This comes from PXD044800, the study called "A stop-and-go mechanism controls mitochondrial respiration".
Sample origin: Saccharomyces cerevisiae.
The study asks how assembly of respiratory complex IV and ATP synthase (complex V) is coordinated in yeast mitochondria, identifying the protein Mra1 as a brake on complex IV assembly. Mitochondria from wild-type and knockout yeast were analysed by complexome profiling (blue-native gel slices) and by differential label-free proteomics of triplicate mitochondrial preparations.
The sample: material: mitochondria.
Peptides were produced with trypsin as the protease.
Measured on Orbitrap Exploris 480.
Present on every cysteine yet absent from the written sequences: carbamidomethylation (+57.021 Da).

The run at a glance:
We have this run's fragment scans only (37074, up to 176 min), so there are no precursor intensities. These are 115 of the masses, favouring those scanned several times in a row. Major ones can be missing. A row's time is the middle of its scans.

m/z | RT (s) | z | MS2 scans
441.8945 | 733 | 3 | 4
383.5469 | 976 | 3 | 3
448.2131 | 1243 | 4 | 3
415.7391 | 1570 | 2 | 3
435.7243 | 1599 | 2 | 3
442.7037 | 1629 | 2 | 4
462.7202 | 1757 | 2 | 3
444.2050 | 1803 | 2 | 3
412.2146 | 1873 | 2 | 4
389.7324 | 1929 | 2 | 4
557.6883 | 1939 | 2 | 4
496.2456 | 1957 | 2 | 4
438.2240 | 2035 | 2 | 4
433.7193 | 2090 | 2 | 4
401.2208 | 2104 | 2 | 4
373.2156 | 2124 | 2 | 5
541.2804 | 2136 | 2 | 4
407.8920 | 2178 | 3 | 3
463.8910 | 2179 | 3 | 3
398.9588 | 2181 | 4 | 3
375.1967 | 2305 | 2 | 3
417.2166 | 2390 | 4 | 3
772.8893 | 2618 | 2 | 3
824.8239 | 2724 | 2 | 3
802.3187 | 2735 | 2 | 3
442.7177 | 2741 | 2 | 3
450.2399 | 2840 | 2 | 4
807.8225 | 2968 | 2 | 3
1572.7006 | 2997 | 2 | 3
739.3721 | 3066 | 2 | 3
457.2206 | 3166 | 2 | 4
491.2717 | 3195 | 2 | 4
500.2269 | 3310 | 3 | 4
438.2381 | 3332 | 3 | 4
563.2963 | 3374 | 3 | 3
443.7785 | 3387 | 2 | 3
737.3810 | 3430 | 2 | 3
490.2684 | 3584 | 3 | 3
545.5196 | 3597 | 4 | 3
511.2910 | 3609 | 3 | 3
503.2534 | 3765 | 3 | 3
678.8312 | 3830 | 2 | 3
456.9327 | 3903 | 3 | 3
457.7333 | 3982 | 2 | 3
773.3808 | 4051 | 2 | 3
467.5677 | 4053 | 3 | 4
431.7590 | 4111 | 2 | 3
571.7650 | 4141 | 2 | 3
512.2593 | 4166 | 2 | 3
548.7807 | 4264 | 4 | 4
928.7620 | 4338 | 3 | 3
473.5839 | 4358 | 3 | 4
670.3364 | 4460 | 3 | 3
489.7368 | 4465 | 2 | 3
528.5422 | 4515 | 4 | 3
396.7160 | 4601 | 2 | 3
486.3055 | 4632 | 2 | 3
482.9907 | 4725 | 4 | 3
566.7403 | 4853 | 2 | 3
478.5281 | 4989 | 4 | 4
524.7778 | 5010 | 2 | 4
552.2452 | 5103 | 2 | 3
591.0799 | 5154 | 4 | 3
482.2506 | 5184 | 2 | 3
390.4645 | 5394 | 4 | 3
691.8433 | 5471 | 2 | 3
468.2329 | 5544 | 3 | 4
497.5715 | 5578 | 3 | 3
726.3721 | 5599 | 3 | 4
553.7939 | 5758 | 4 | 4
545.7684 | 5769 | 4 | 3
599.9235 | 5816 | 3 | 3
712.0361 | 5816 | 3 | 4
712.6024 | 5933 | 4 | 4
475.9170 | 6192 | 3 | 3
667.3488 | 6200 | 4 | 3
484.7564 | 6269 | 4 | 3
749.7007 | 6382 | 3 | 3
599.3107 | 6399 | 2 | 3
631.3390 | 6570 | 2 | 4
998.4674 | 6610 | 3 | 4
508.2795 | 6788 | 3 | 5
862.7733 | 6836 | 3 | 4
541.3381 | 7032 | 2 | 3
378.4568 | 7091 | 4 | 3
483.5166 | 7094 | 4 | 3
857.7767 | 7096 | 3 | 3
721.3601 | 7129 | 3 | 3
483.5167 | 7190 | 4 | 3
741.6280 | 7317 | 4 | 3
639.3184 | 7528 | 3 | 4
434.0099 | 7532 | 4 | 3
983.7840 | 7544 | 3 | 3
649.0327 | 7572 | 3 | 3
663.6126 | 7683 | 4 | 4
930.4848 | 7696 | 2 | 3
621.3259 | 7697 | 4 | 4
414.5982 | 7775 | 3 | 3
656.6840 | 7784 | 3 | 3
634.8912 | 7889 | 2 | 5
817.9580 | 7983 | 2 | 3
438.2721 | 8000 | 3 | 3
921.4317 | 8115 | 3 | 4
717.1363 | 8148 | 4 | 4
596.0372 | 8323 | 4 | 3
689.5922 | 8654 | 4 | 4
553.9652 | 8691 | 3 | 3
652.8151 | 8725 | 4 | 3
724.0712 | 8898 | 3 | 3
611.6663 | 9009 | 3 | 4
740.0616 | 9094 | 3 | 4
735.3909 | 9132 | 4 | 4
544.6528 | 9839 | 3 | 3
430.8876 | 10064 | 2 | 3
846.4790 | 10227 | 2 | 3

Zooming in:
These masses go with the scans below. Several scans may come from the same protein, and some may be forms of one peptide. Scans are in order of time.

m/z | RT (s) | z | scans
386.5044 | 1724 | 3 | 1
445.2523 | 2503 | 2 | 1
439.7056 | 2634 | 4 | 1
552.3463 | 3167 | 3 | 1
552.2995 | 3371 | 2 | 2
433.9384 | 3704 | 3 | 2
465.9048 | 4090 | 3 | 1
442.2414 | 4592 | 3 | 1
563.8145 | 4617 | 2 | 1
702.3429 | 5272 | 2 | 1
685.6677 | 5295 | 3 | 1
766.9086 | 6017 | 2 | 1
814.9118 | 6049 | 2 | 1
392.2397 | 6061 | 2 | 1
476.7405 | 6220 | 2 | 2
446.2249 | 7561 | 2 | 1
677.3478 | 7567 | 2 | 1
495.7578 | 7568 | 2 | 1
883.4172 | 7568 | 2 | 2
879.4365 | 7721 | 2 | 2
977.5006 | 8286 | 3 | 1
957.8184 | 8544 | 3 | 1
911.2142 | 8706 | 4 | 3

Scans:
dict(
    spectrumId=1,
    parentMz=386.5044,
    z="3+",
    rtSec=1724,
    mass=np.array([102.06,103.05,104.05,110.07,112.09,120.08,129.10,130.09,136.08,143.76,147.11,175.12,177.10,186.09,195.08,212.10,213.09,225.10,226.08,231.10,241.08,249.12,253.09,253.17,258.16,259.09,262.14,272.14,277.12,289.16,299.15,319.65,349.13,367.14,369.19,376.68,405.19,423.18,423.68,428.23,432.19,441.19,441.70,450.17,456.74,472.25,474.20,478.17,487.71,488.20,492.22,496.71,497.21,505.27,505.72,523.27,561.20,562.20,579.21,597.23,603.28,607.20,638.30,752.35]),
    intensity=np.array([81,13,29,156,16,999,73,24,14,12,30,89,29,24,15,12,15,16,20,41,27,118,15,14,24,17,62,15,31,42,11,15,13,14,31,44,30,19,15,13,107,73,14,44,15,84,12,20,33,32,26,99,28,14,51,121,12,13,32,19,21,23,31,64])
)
Candidate sequences:
1) FEENDHPNR: 99%
Peak assignments:
102.06 imm(E)
110.07 imm(H)
112.09 imm(R-NH3)
120.08 imm(F)
175.12 y1
212.10 PN internal
225.10 DH-CO internal
231.10 EE-CO internal
241.08 EE-H2O internal
249.12 a2
253.09 DH internal
259.09 EE internal
262.14 y4^2+
272.14 y2-NH3
277.12 b2
289.16 y2
319.65 y5^2+
367.14 NDH internal
369.19 y3-NH3
376.68 y6^2+
432.19 y7-H2O^2+
441.19 y7^2+
496.71 y8-H2O^2+
497.21 y8-NH3^2+
505.72 y8^2+
523.27 y4
638.30 y5
752.35 y6

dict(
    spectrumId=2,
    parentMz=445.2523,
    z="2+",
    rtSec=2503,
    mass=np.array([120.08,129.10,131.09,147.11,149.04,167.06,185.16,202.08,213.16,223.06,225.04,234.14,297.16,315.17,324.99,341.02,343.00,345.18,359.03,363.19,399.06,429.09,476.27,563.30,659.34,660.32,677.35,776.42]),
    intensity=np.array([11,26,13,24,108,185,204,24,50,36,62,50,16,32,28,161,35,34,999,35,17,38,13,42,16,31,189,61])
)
Candidate sequences:
1) LVNSIESK: 99%
Peak assignments:
129.10 y1-H2O
147.11 y1
185.16 a2
213.16 b2
234.14 y2
297.16 NSI-H2O internal
315.17 NSI internal
345.18 y3-H2O
363.19 y3
476.27 y4
563.30 y5
659.34 y6-H2O
660.32 y6-NH3
677.35 y6
776.42 y7

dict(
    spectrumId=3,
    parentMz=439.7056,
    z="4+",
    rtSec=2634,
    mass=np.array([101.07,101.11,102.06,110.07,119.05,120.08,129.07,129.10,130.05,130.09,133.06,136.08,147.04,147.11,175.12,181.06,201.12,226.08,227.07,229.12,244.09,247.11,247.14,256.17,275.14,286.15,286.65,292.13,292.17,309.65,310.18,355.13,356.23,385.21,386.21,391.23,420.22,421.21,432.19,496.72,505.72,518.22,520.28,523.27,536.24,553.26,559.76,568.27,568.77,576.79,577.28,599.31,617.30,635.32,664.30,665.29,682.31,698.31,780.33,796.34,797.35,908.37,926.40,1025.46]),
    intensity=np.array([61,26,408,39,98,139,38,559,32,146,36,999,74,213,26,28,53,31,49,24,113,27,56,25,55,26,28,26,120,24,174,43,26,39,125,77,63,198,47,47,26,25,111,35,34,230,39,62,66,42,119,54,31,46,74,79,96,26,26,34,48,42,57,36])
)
Compared with scan 1, this peptide measures about 598.30 Da heavier. Recurring here: that scan's y1, y4 and y8^2+.
Candidate sequences:
1) KQVQDFEENDHPNR: 85%
Peak assignments:
101.07 imm(Q)
101.11 a1
102.06 imm(E)
110.07 imm(H)
120.08 b2-H2O^2+
175.12 y1
356.23 b3
386.21 y3
432.19 y7-H2O^2+
496.72 y8-H2O^2+
505.72 y8^2+
523.27 y4
559.76 b9^2+
599.31 b5

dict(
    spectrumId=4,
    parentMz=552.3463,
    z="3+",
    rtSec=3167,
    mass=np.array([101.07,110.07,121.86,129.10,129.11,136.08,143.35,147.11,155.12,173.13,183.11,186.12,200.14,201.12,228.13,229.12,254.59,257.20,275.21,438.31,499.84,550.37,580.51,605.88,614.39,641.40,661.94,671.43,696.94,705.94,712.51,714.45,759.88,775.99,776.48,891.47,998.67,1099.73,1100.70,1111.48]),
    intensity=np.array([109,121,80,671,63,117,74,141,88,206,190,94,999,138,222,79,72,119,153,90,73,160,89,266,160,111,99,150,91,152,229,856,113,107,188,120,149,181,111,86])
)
Candidate sequences:
1) NLSLQTGTKPVLKKK: 99%
Peak assignments:
101.07 imm(Q)
129.10 y1-H2O
147.11 y1
173.13 LS-CO internal
183.11 LS-H2O internal
200.14 a2
201.12 LS internal
228.13 b2
257.20 y2-H2O
275.21 y2
438.31 KPVL internal
499.84 y9^2+
550.37 y10^2+
605.88 y11-NH3^2+
614.39 y11^2+
661.94 y12-H2O^2+
705.94 y13-NH3^2+
712.51 y6
714.45 y13^2+
998.67 y9
1099.73 y10

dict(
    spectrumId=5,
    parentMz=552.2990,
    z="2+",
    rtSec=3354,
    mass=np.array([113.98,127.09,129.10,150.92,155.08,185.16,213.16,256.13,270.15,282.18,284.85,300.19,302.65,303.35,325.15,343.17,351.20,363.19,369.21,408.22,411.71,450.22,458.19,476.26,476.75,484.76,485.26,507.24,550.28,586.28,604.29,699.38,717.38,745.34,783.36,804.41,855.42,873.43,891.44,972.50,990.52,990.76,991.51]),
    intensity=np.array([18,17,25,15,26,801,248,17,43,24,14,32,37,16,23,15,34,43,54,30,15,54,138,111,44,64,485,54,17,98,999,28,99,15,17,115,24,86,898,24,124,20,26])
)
Candidate sequences:
1) IVSSLPGSTDK: 99%
Peak assignments:
127.09 PG-CO internal
129.10 y1-H2O
155.08 PG internal
185.16 a2
213.16 b2
282.18 b3-H2O
300.19 b3
302.65 y6^2+
363.19 y3
369.21 b4-H2O
450.22 y4
458.19 PGSTD internal
507.24 y5
586.28 y6-H2O
604.29 y6
717.38 y7
804.41 y8
873.43 y9-H2O
891.44 y9
972.50 y10-H2O
990.52 y10

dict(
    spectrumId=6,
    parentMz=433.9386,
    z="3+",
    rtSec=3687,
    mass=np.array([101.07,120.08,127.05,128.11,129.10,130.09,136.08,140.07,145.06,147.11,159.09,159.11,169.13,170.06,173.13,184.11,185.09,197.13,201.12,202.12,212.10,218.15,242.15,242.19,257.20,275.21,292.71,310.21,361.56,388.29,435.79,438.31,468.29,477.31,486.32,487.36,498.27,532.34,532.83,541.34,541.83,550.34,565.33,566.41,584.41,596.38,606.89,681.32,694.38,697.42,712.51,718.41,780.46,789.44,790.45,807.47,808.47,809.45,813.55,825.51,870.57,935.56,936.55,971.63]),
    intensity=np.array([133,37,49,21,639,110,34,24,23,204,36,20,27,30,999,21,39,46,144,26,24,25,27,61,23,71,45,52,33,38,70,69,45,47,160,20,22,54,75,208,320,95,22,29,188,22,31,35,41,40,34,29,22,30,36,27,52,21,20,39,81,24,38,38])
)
Candidate sequences:
1) SLQTGTKPVLKK: 99%
Peak assignments:
101.07 imm(Q)
129.10 y1-H2O
130.09 y1-NH3
147.11 y1
169.13 PV-CO internal
173.13 a2
197.13 PV internal
201.12 b2
242.15 LQ internal
242.19 LK internal
257.20 y2-H2O
275.21 y2
292.71 y5^2+
310.21 PVL internal
388.29 y3
435.79 y8^2+
438.31 KPVL internal
477.31 y9-H2O^2+
486.32 y9^2+
487.36 y4
541.34 y10-H2O^2+
541.83 y10-NH3^2+
550.34 y10^2+
584.41 y5
606.89 y11^2+
712.51 y6
813.55 y7
870.57 y8
971.63 y9

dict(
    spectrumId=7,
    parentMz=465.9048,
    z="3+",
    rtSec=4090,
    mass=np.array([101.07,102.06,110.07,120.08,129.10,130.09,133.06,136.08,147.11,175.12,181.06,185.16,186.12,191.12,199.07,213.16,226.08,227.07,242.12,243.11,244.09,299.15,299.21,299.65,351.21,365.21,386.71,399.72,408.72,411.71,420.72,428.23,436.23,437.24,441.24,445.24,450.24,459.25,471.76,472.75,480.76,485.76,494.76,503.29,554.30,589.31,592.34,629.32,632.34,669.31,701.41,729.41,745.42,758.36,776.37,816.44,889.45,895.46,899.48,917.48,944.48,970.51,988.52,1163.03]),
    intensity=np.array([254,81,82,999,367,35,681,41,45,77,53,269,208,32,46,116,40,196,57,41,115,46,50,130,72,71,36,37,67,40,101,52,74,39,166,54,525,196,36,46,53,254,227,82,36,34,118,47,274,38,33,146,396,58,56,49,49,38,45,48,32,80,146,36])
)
Candidate sequences:
1) VLEHLHSTAFQN: 99%
Peak assignments:
101.07 imm(Q)
102.06 imm(E)
110.07 imm(H)
120.08 imm(F)
133.06 y1
185.16 a2
213.16 b2
243.11 y2-H2O
244.09 y2-NH3
365.21 b6^2+
399.72 b7-H2O^2+
408.72 b7^2+
450.24 b8-H2O^2+
459.25 b8^2+
485.76 b9-H2O^2+
494.76 b9^2+
592.34 b5
632.34 b11^2+
701.41 a6
729.41 b6
816.44 b7
899.48 b8-H2O
917.48 b8
970.51 b9-H2O
988.52 b9

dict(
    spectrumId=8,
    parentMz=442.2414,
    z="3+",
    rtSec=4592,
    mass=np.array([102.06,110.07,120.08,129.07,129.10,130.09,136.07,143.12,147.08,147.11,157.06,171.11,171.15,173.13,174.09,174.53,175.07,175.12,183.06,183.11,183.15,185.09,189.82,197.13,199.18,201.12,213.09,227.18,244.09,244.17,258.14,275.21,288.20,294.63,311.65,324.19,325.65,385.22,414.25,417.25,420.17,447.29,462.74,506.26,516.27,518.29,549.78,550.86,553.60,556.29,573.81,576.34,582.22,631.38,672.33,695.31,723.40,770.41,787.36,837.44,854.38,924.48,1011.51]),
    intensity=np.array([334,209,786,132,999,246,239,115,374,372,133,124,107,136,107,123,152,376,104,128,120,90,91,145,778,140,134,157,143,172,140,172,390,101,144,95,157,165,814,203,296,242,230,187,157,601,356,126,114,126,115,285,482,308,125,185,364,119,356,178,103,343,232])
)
Candidate sequences:
1) LLSSSNFEATKK: 99%
Peak assignments:
102.06 imm(E)
120.08 imm(F)
129.10 y1-H2O
130.09 y1-NH3
147.11 y1
199.18 a2
227.18 b2
275.21 y2
447.29 y4
462.74 y8^2+
506.26 y9^2+
549.78 y10^2+
576.34 y5
723.40 y6
837.44 y7
924.48 y8
1011.51 y9

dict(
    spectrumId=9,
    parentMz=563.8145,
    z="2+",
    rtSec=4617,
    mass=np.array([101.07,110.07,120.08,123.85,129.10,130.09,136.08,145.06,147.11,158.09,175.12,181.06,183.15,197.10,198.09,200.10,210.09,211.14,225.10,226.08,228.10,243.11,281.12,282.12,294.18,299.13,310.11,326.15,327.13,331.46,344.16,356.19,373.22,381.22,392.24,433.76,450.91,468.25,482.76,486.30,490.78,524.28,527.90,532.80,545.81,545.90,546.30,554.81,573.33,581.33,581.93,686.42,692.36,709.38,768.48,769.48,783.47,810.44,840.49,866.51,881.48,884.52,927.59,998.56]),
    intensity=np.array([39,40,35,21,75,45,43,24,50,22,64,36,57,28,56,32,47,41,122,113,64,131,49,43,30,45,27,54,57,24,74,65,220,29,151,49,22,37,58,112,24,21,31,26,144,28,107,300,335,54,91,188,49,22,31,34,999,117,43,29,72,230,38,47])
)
Candidate sequences:
1) QNTPLSLPTR: 99%
Peak assignments:
101.07 a1
158.09 y1-NH3
175.12 y1
183.15 PL-CO internal
211.14 PL internal
225.10 b2-H2O
226.08 b2-NH3
243.11 b2
326.15 b3-H2O
327.13 b3-NH3
344.16 b3
356.19 y3-NH3
373.22 y3
392.24 y7^2+
433.76 y8-H2O^2+
486.30 y4
490.78 y9-H2O^2+
554.81 precursor-H2O^2+
573.33 y5
686.42 y6
783.47 y7
866.51 y8-H2O
884.52 y8
998.56 y9

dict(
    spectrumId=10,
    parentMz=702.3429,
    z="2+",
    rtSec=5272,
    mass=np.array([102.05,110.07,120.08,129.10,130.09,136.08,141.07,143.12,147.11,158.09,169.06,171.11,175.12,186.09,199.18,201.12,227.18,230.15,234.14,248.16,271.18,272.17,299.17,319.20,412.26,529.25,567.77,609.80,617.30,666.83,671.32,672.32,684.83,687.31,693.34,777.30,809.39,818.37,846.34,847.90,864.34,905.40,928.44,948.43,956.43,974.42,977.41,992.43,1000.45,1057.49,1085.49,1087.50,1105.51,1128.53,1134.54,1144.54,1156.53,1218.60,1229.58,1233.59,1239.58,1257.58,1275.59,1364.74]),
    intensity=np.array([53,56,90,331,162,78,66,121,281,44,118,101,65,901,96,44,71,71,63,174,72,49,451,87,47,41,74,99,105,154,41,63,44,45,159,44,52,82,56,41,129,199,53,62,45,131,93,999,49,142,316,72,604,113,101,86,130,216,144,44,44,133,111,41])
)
Candidate sequences: no peptide assigned

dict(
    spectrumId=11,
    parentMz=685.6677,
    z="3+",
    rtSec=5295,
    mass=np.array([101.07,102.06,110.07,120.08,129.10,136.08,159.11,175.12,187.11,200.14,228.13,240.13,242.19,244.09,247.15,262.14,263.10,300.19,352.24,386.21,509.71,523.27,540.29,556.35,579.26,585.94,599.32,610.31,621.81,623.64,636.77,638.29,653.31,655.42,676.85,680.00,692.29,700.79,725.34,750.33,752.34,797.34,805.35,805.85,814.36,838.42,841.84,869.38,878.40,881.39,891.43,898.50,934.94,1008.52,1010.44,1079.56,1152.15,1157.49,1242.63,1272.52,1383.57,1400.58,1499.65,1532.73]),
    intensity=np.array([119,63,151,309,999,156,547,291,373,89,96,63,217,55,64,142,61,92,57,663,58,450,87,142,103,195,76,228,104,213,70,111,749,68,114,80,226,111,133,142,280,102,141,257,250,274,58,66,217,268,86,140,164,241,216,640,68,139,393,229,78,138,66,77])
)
Relative to scan 3, the neutral mass is about 299.19 Da heavier. The peaks in common include that scan's y1, y3 and y4. Shifted by that mass: that scan's b3 to 655.42 (b6 here), b5 to 898.50 (b8 here).
Candidate sequences:
1) SVLKQVQDFEENDHPNR: 99%
Peak assignments:
101.07 imm(Q)
102.06 imm(E)
110.07 imm(H)
120.08 imm(F)
159.11 a2
175.12 y1
187.11 b2
200.14 QV-CO internal
228.13 QV internal
242.19 LK internal
244.09 QD internal
262.14 y4^2+
263.10 DF internal
300.19 b3
386.21 y3
523.27 y4
556.35 b5
579.26 y9^2+
585.94 y14^3+
623.64 y15^3+
636.77 y10^2+
638.29 y5
655.42 b6
680.00 precursor-NH3^3+
692.29 y11-NH3^2+
700.79 y11^2+
750.33 y12^2+
752.34 y6
805.35 y13-H2O^2+
805.85 y13-NH3^2+
814.36 y13^2+
878.40 y14^2+
881.39 y7
898.50 b8
934.94 y15^2+
1010.44 y8
1157.49 y9
1272.52 y10
1383.57 y11-NH3
1400.58 y11
1499.65 y12
1532.73 b13

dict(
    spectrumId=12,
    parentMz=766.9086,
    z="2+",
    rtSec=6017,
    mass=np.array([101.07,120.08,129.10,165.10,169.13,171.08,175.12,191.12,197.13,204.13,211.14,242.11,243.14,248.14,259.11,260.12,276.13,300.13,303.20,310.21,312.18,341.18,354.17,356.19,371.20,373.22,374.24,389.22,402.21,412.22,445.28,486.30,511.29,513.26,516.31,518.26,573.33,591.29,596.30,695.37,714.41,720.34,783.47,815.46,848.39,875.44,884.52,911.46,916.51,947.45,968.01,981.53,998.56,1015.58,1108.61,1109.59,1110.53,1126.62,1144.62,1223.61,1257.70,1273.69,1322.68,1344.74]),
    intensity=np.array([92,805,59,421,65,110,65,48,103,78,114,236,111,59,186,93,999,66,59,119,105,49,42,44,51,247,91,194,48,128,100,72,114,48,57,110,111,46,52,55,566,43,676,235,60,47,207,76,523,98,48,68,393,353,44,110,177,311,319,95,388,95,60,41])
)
Relative to scan 9, the neutral mass is about 406.19 Da heavier. Recurring here: scan 9's y1, y3, y4, y5, y7, y8 and y9.
Candidate sequences:
1) STAFQNTPLSLPTR: 99%
Peak assignments:
101.07 imm(Q)
120.08 imm(F)
171.08 b2-H2O
175.12 y1
242.11 b3-H2O
260.12 b3
356.19 y3-NH3
373.22 y3
486.30 y4
573.33 y5
783.47 y7
884.52 y8
981.53 y9-NH3
998.56 y9
1108.61 y10-H2O
1109.59 y10-NH3
1126.62 y10
1273.69 y11

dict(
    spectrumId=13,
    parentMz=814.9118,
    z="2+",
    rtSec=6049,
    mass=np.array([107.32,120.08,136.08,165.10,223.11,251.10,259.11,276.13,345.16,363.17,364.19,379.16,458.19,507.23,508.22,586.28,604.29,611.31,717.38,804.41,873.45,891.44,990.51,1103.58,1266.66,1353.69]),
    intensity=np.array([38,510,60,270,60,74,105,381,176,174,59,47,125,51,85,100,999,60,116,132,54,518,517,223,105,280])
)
Compared with scan 5, the neutral mass is about 525.23 Da heavier. The peaks in common include that scan's y5, y6, y7, y8, y9 and y10.
Candidate sequences:
1) FQSYIVSSLPGSTDK: 99%
Peak assignments:
120.08 imm(F)
136.08 imm(Y)
223.11 SY-CO internal
251.10 SY internal
259.11 b2-NH3
276.13 b2
345.16 b3-H2O
363.17 b3
364.19 SYI internal
379.16 QSY internal
458.19 PGSTD internal
507.23 y5
508.22 b4-H2O
586.28 y6-H2O
604.29 y6
717.38 y7
804.41 y8
873.45 y9-H2O
891.44 y9
990.51 y10
1103.58 y11
1266.66 b12
1353.69 y13

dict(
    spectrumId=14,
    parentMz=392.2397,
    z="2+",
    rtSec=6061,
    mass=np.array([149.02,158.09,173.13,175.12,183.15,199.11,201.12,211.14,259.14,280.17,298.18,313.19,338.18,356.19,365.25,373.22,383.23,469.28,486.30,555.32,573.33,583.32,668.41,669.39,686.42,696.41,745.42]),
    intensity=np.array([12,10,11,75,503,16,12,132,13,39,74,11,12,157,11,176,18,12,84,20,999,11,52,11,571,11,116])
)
Compared with scan 9, this peptide measures about 343.15 Da lighter. Recurring here: scan 9's y1, y3, y4, y5 and y6.
Candidate sequences:
1) PLSLPTR: 99%
Peak assignments:
158.09 y1-NH3
173.13 LS-CO internal
175.12 y1
183.15 a2
199.11 PT internal
201.12 LS internal
211.14 b2
259.14 y2-NH3
280.17 b3-H2O
298.18 b3
356.19 y3-NH3
373.22 y3
469.28 y4-NH3
486.30 y4
555.32 y5-H2O
573.33 y5
668.41 y6-H2O
669.39 y6-NH3
686.42 y6

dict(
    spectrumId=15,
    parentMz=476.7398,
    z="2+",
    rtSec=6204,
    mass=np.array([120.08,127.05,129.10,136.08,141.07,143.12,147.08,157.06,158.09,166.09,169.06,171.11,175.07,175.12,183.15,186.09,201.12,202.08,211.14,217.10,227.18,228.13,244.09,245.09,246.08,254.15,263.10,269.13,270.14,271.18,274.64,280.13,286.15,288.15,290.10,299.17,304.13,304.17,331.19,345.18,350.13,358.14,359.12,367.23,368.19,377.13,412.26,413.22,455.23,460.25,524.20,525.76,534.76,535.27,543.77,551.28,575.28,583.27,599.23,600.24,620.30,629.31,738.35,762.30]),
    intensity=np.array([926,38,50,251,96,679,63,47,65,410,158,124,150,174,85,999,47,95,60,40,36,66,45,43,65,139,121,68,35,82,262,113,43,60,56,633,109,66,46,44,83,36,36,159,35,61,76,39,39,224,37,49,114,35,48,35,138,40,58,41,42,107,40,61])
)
Candidate sequences:
1) ANLLSSSNF: 98%
Peak assignments:
120.08 imm(F)
147.08 SS-CO internal
157.06 SS-H2O internal
158.09 a2
166.09 y1
169.06 b2-NH3
175.07 SS internal
186.09 b2
201.12 LS internal
202.08 SN internal
227.18 LL internal
228.13 NL internal
263.10 y2-NH3
271.18 a3
280.13 y2
299.17 b3
350.13 y3-NH3
412.26 b4
524.20 y5-NH3

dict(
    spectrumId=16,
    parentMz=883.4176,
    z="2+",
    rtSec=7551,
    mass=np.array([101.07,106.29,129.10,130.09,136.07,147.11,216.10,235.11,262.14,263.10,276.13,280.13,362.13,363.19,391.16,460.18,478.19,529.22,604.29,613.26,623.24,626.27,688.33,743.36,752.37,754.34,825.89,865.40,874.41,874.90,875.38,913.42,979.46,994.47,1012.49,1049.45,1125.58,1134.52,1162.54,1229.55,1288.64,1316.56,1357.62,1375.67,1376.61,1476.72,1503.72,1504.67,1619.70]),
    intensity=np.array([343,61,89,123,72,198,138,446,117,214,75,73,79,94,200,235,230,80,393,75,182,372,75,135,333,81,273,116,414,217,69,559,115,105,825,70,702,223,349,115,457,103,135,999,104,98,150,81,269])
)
Candidate sequences: none found

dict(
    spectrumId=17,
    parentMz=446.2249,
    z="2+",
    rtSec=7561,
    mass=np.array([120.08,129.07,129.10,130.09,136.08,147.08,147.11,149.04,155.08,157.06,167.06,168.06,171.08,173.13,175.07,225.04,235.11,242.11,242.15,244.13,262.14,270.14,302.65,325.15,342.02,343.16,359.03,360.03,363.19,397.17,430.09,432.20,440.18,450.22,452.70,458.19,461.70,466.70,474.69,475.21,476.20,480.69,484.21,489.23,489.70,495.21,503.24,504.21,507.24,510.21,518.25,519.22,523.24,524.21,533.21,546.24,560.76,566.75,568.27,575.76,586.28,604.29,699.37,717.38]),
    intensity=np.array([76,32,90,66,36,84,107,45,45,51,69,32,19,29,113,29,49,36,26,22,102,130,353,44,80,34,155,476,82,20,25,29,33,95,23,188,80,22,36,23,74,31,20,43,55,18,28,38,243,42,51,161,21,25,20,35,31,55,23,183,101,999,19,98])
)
Against scan 5, this peptide measures about 212.15 Da lighter. Recurring here: scan 5's y3, y4, y5, y6, y6^2+ and y7.
Candidate sequences:
1) SSLPGSTDK: 99%
Peak assignments:
129.10 y1-H2O
130.09 y1-NH3
147.08 a2
147.11 y1
155.08 PG internal
157.06 b2-H2O
175.07 b2
242.11 PGS internal
244.13 y2-H2O
262.14 y2
270.14 b3-H2O
302.65 y6^2+
343.16 PGST internal
363.19 y3
450.22 y4
458.19 PGSTD internal
489.23 y5-H2O
507.24 y5
586.28 y6-H2O
604.29 y6
699.37 y7-H2O
717.38 y7

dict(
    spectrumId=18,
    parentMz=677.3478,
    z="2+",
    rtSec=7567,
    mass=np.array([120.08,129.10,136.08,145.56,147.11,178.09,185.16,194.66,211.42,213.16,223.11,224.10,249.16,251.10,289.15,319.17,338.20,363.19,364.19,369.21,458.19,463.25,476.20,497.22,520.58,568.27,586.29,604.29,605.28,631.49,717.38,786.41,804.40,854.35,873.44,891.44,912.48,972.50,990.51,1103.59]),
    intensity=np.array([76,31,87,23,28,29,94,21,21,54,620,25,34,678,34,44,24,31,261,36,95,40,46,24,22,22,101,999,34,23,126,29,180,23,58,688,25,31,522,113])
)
Compared with scan 5, this peptide measures about 250.10 Da heavier. Recurring here: scan 5's y3, y6, y7, y8, y9 and y10. Moved by the same mass: that scan's b2 to 463.25 (b4 here).
Candidate sequences:
1) SYIVSSLPGSTDK: 99%
Peak assignments:
129.10 y1-H2O
136.08 imm(Y)
147.11 y1
185.16 IV-CO internal
213.16 IV internal
223.11 a2
251.10 b2
363.19 y3
364.19 b3
458.19 PGSTD internal
463.25 b4
586.29 y6-H2O
604.29 y6
717.38 y7
804.40 y8
873.44 y9-H2O
891.44 y9
972.50 y10-H2O
990.51 y10
1103.59 y11

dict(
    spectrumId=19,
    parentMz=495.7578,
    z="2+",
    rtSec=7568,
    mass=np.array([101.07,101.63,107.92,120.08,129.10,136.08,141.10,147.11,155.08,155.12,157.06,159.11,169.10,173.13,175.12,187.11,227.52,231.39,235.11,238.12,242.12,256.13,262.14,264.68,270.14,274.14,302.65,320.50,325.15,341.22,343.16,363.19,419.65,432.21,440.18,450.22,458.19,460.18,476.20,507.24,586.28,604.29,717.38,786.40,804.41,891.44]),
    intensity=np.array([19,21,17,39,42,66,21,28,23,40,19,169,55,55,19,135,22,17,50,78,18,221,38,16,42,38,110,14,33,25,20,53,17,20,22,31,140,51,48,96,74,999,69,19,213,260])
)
Against scan 17, the neutral mass is about 99.07 Da heavier. Shared peaks include that scan's y1, y2, y3, y4, y5, y6, y6^2+ and y7. Moved by the same mass: that scan's b2 to 274.14 (b3 here).
Candidate sequences:
1) VSSLPGSTDK: 99%
Peak assignments:
129.10 y1-H2O
147.11 y1
155.08 PG internal
159.11 a2
169.10 b2-H2O
187.11 b2
242.12 PGS internal
256.13 b3-H2O
262.14 y2
274.14 b3
302.65 y6^2+
343.16 PGST internal
363.19 y3
432.21 y4-H2O
450.22 y4
458.19 PGSTD internal
507.24 y5
586.28 y6-H2O
604.29 y6
717.38 y7
786.40 y8-H2O
804.41 y8
891.44 y9

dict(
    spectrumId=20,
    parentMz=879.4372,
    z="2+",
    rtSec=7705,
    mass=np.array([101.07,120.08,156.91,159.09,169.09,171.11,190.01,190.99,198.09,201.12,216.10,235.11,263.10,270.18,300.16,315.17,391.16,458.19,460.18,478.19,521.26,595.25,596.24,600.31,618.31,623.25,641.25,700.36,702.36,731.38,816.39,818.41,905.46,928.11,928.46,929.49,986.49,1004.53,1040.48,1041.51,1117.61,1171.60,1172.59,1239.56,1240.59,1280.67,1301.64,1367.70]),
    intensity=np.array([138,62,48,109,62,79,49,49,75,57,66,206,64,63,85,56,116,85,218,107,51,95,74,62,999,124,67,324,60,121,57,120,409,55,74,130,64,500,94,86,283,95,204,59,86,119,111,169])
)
Candidate sequences: not identified

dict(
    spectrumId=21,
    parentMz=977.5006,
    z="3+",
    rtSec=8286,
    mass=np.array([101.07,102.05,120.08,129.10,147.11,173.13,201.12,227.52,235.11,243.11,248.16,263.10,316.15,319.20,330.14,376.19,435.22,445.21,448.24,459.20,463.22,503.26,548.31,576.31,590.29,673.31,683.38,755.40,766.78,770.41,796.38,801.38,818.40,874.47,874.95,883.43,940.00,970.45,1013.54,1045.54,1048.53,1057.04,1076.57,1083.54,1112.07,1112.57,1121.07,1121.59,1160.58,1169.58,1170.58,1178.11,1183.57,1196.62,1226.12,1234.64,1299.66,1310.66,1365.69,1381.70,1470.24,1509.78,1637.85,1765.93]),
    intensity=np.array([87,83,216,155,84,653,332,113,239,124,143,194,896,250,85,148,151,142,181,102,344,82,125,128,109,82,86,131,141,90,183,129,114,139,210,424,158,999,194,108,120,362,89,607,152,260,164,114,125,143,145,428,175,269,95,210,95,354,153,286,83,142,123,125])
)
Candidate sequences:
1) SLDFLNQSFIQQKANLLSSSNFEATK: 99%
Peak assignments:
101.07 imm(Q)
102.05 imm(E)
120.08 imm(F)
129.10 y1-H2O
147.11 y1
173.13 a2
201.12 b2
235.11 SF internal
243.11 NQ internal
248.16 y2
263.10 DF internal
316.15 b3
319.20 y3
330.14 NQS internal
376.19 LDF internal
435.22 a4
445.21 b4-H2O
448.24 y4
463.22 b4
503.26 FLNQ internal
548.31 a5
576.31 b5
590.29 y11-NH3^2+
673.31 b6-NH3
755.40 y14^2+
796.38 y7
801.38 b7-NH3
818.40 b7
874.95 y16-NH3^2+
883.43 y8
940.00 y17^2+
970.45 y9
1013.54 y18^2+
1048.53 y19-NH3^2+
1057.04 y19^2+
1083.54 y10
1112.07 y20-H2O^2+
1112.57 y20-NH3^2+
1121.07 y20^2+
1169.58 y21-NH3^2+
1178.11 y21^2+
1196.62 y11
1226.12 y22-NH3^2+
1234.64 y22^2+
1299.66 y23-NH3^2+
1310.66 y12
1365.69 y24^2+
1381.70 y13
1509.78 y14
1637.85 y15
1765.93 y16

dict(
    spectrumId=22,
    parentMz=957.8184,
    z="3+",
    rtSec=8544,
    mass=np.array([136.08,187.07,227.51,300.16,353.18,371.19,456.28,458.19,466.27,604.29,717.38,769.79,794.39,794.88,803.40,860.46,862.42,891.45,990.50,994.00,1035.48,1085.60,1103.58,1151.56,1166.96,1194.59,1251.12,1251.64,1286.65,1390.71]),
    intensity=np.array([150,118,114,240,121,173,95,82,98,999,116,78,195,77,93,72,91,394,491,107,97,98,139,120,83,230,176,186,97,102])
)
Against scan 13, this peptide measures about 1242.62 Da heavier. Recurring here: that scan's y6, y7, y9, y10 and y11.
Candidate sequences:
1) EGLALSSNISRDFQSYIVSSLPGSTDK: 90%
Peak assignments:
136.08 imm(Y)
187.07 b2
300.16 b3
353.18 b4-H2O
371.19 b4
458.19 PGSTD internal
466.27 b5-H2O
604.29 y6
717.38 y7
794.39 b15-H2O^2+
794.88 b15-NH3^2+
803.40 b15^2+
891.45 y9
990.50 y10
994.00 y18^2+
1085.60 y11-H2O
1103.58 y11
1194.59 y22^2+
1251.12 y23^2+
1286.65 y24^2+
1390.71 b13

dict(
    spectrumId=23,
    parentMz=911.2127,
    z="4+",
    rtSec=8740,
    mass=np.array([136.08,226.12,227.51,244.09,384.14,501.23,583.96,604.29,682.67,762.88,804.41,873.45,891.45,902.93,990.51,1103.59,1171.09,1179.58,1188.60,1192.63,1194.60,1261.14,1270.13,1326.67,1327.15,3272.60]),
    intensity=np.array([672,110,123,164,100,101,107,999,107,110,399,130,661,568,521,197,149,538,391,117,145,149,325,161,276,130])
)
Relative to scan 22, this peptide measures about 770.39 Da heavier. Recurring here: that scan's y6, y9, y10, y11 and y22^2+. Moved by the same mass, divided by the ion's charge: scan 22's b15^2+ to 1188.60 (b23^2+ here).
Candidate sequences:
1) ENSAVAAKEGLALSSNISRDFQSYIVSSLPGSTDK: 90%
Peak assignments:
136.08 imm(Y)
244.09 b2
384.14 b4-H2O
501.23 b5
604.29 y6
762.88 b16-H2O^2+
804.41 y8
891.45 y9
990.51 y10
1103.59 y11
1179.58 b23-H2O^2+
1188.60 b23^2+
1194.60 y22^2+
1261.14 b24-H2O^2+
1270.13 b24^2+
1326.67 b25^2+

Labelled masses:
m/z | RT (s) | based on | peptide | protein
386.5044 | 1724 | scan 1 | FEENDHPNR | COR1
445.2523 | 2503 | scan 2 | LVNSIESK | COR1
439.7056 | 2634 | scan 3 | KQVQDFEENDHPNR | COR1
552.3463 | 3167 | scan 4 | NLSLQTGTKPVLKKK | COR1
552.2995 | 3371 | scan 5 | IVSSLPGSTDK | COR1
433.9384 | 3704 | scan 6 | SLQTGTKPVLKK | COR1
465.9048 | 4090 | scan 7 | VLEHLHSTAFQN | COR1
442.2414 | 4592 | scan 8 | LLSSSNFEATKK | COR1
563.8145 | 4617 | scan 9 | QNTPLSLPTR | COR1
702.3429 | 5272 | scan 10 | unknown | -
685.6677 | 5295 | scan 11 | SVLKQVQDFEENDHPNR | COR1
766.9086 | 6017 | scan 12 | STAFQNTPLSLPTR | COR1
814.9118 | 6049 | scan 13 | FQSYIVSSLPGSTDK | COR1
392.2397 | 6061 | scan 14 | PLSLPTR | COR1
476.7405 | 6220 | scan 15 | ANLLSSSNF | COR1
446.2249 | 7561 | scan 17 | SSLPGSTDK | COR1
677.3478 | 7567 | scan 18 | SYIVSSLPGSTDK | COR1
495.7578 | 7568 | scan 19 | VSSLPGSTDK | COR1
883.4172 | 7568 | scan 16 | unknown | -
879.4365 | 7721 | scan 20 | unknown | -
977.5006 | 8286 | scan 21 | SLDFLNQSFIQQKANLLSSSNFEATK | COR1
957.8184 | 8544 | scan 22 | EGLALSSNISRDFQSYIVSSLPGSTDK | COR1
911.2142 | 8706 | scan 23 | ENSAVAAKEGLALSSNISRDFQSYIVSSLPGSTDK | COR1

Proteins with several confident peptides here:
- Scans 1, 2, 3, 4, 5, 6, 7, 8, 9, 11, 12, 13, 14, 15, 17, 18, 19, 21, 22 and 23: 20 peptides of Cytochrome b-c1 complex subunit 1, mitochondrial (COR1, P07256). These scans cover residues 81-179 and 219-241 of its 457 residues.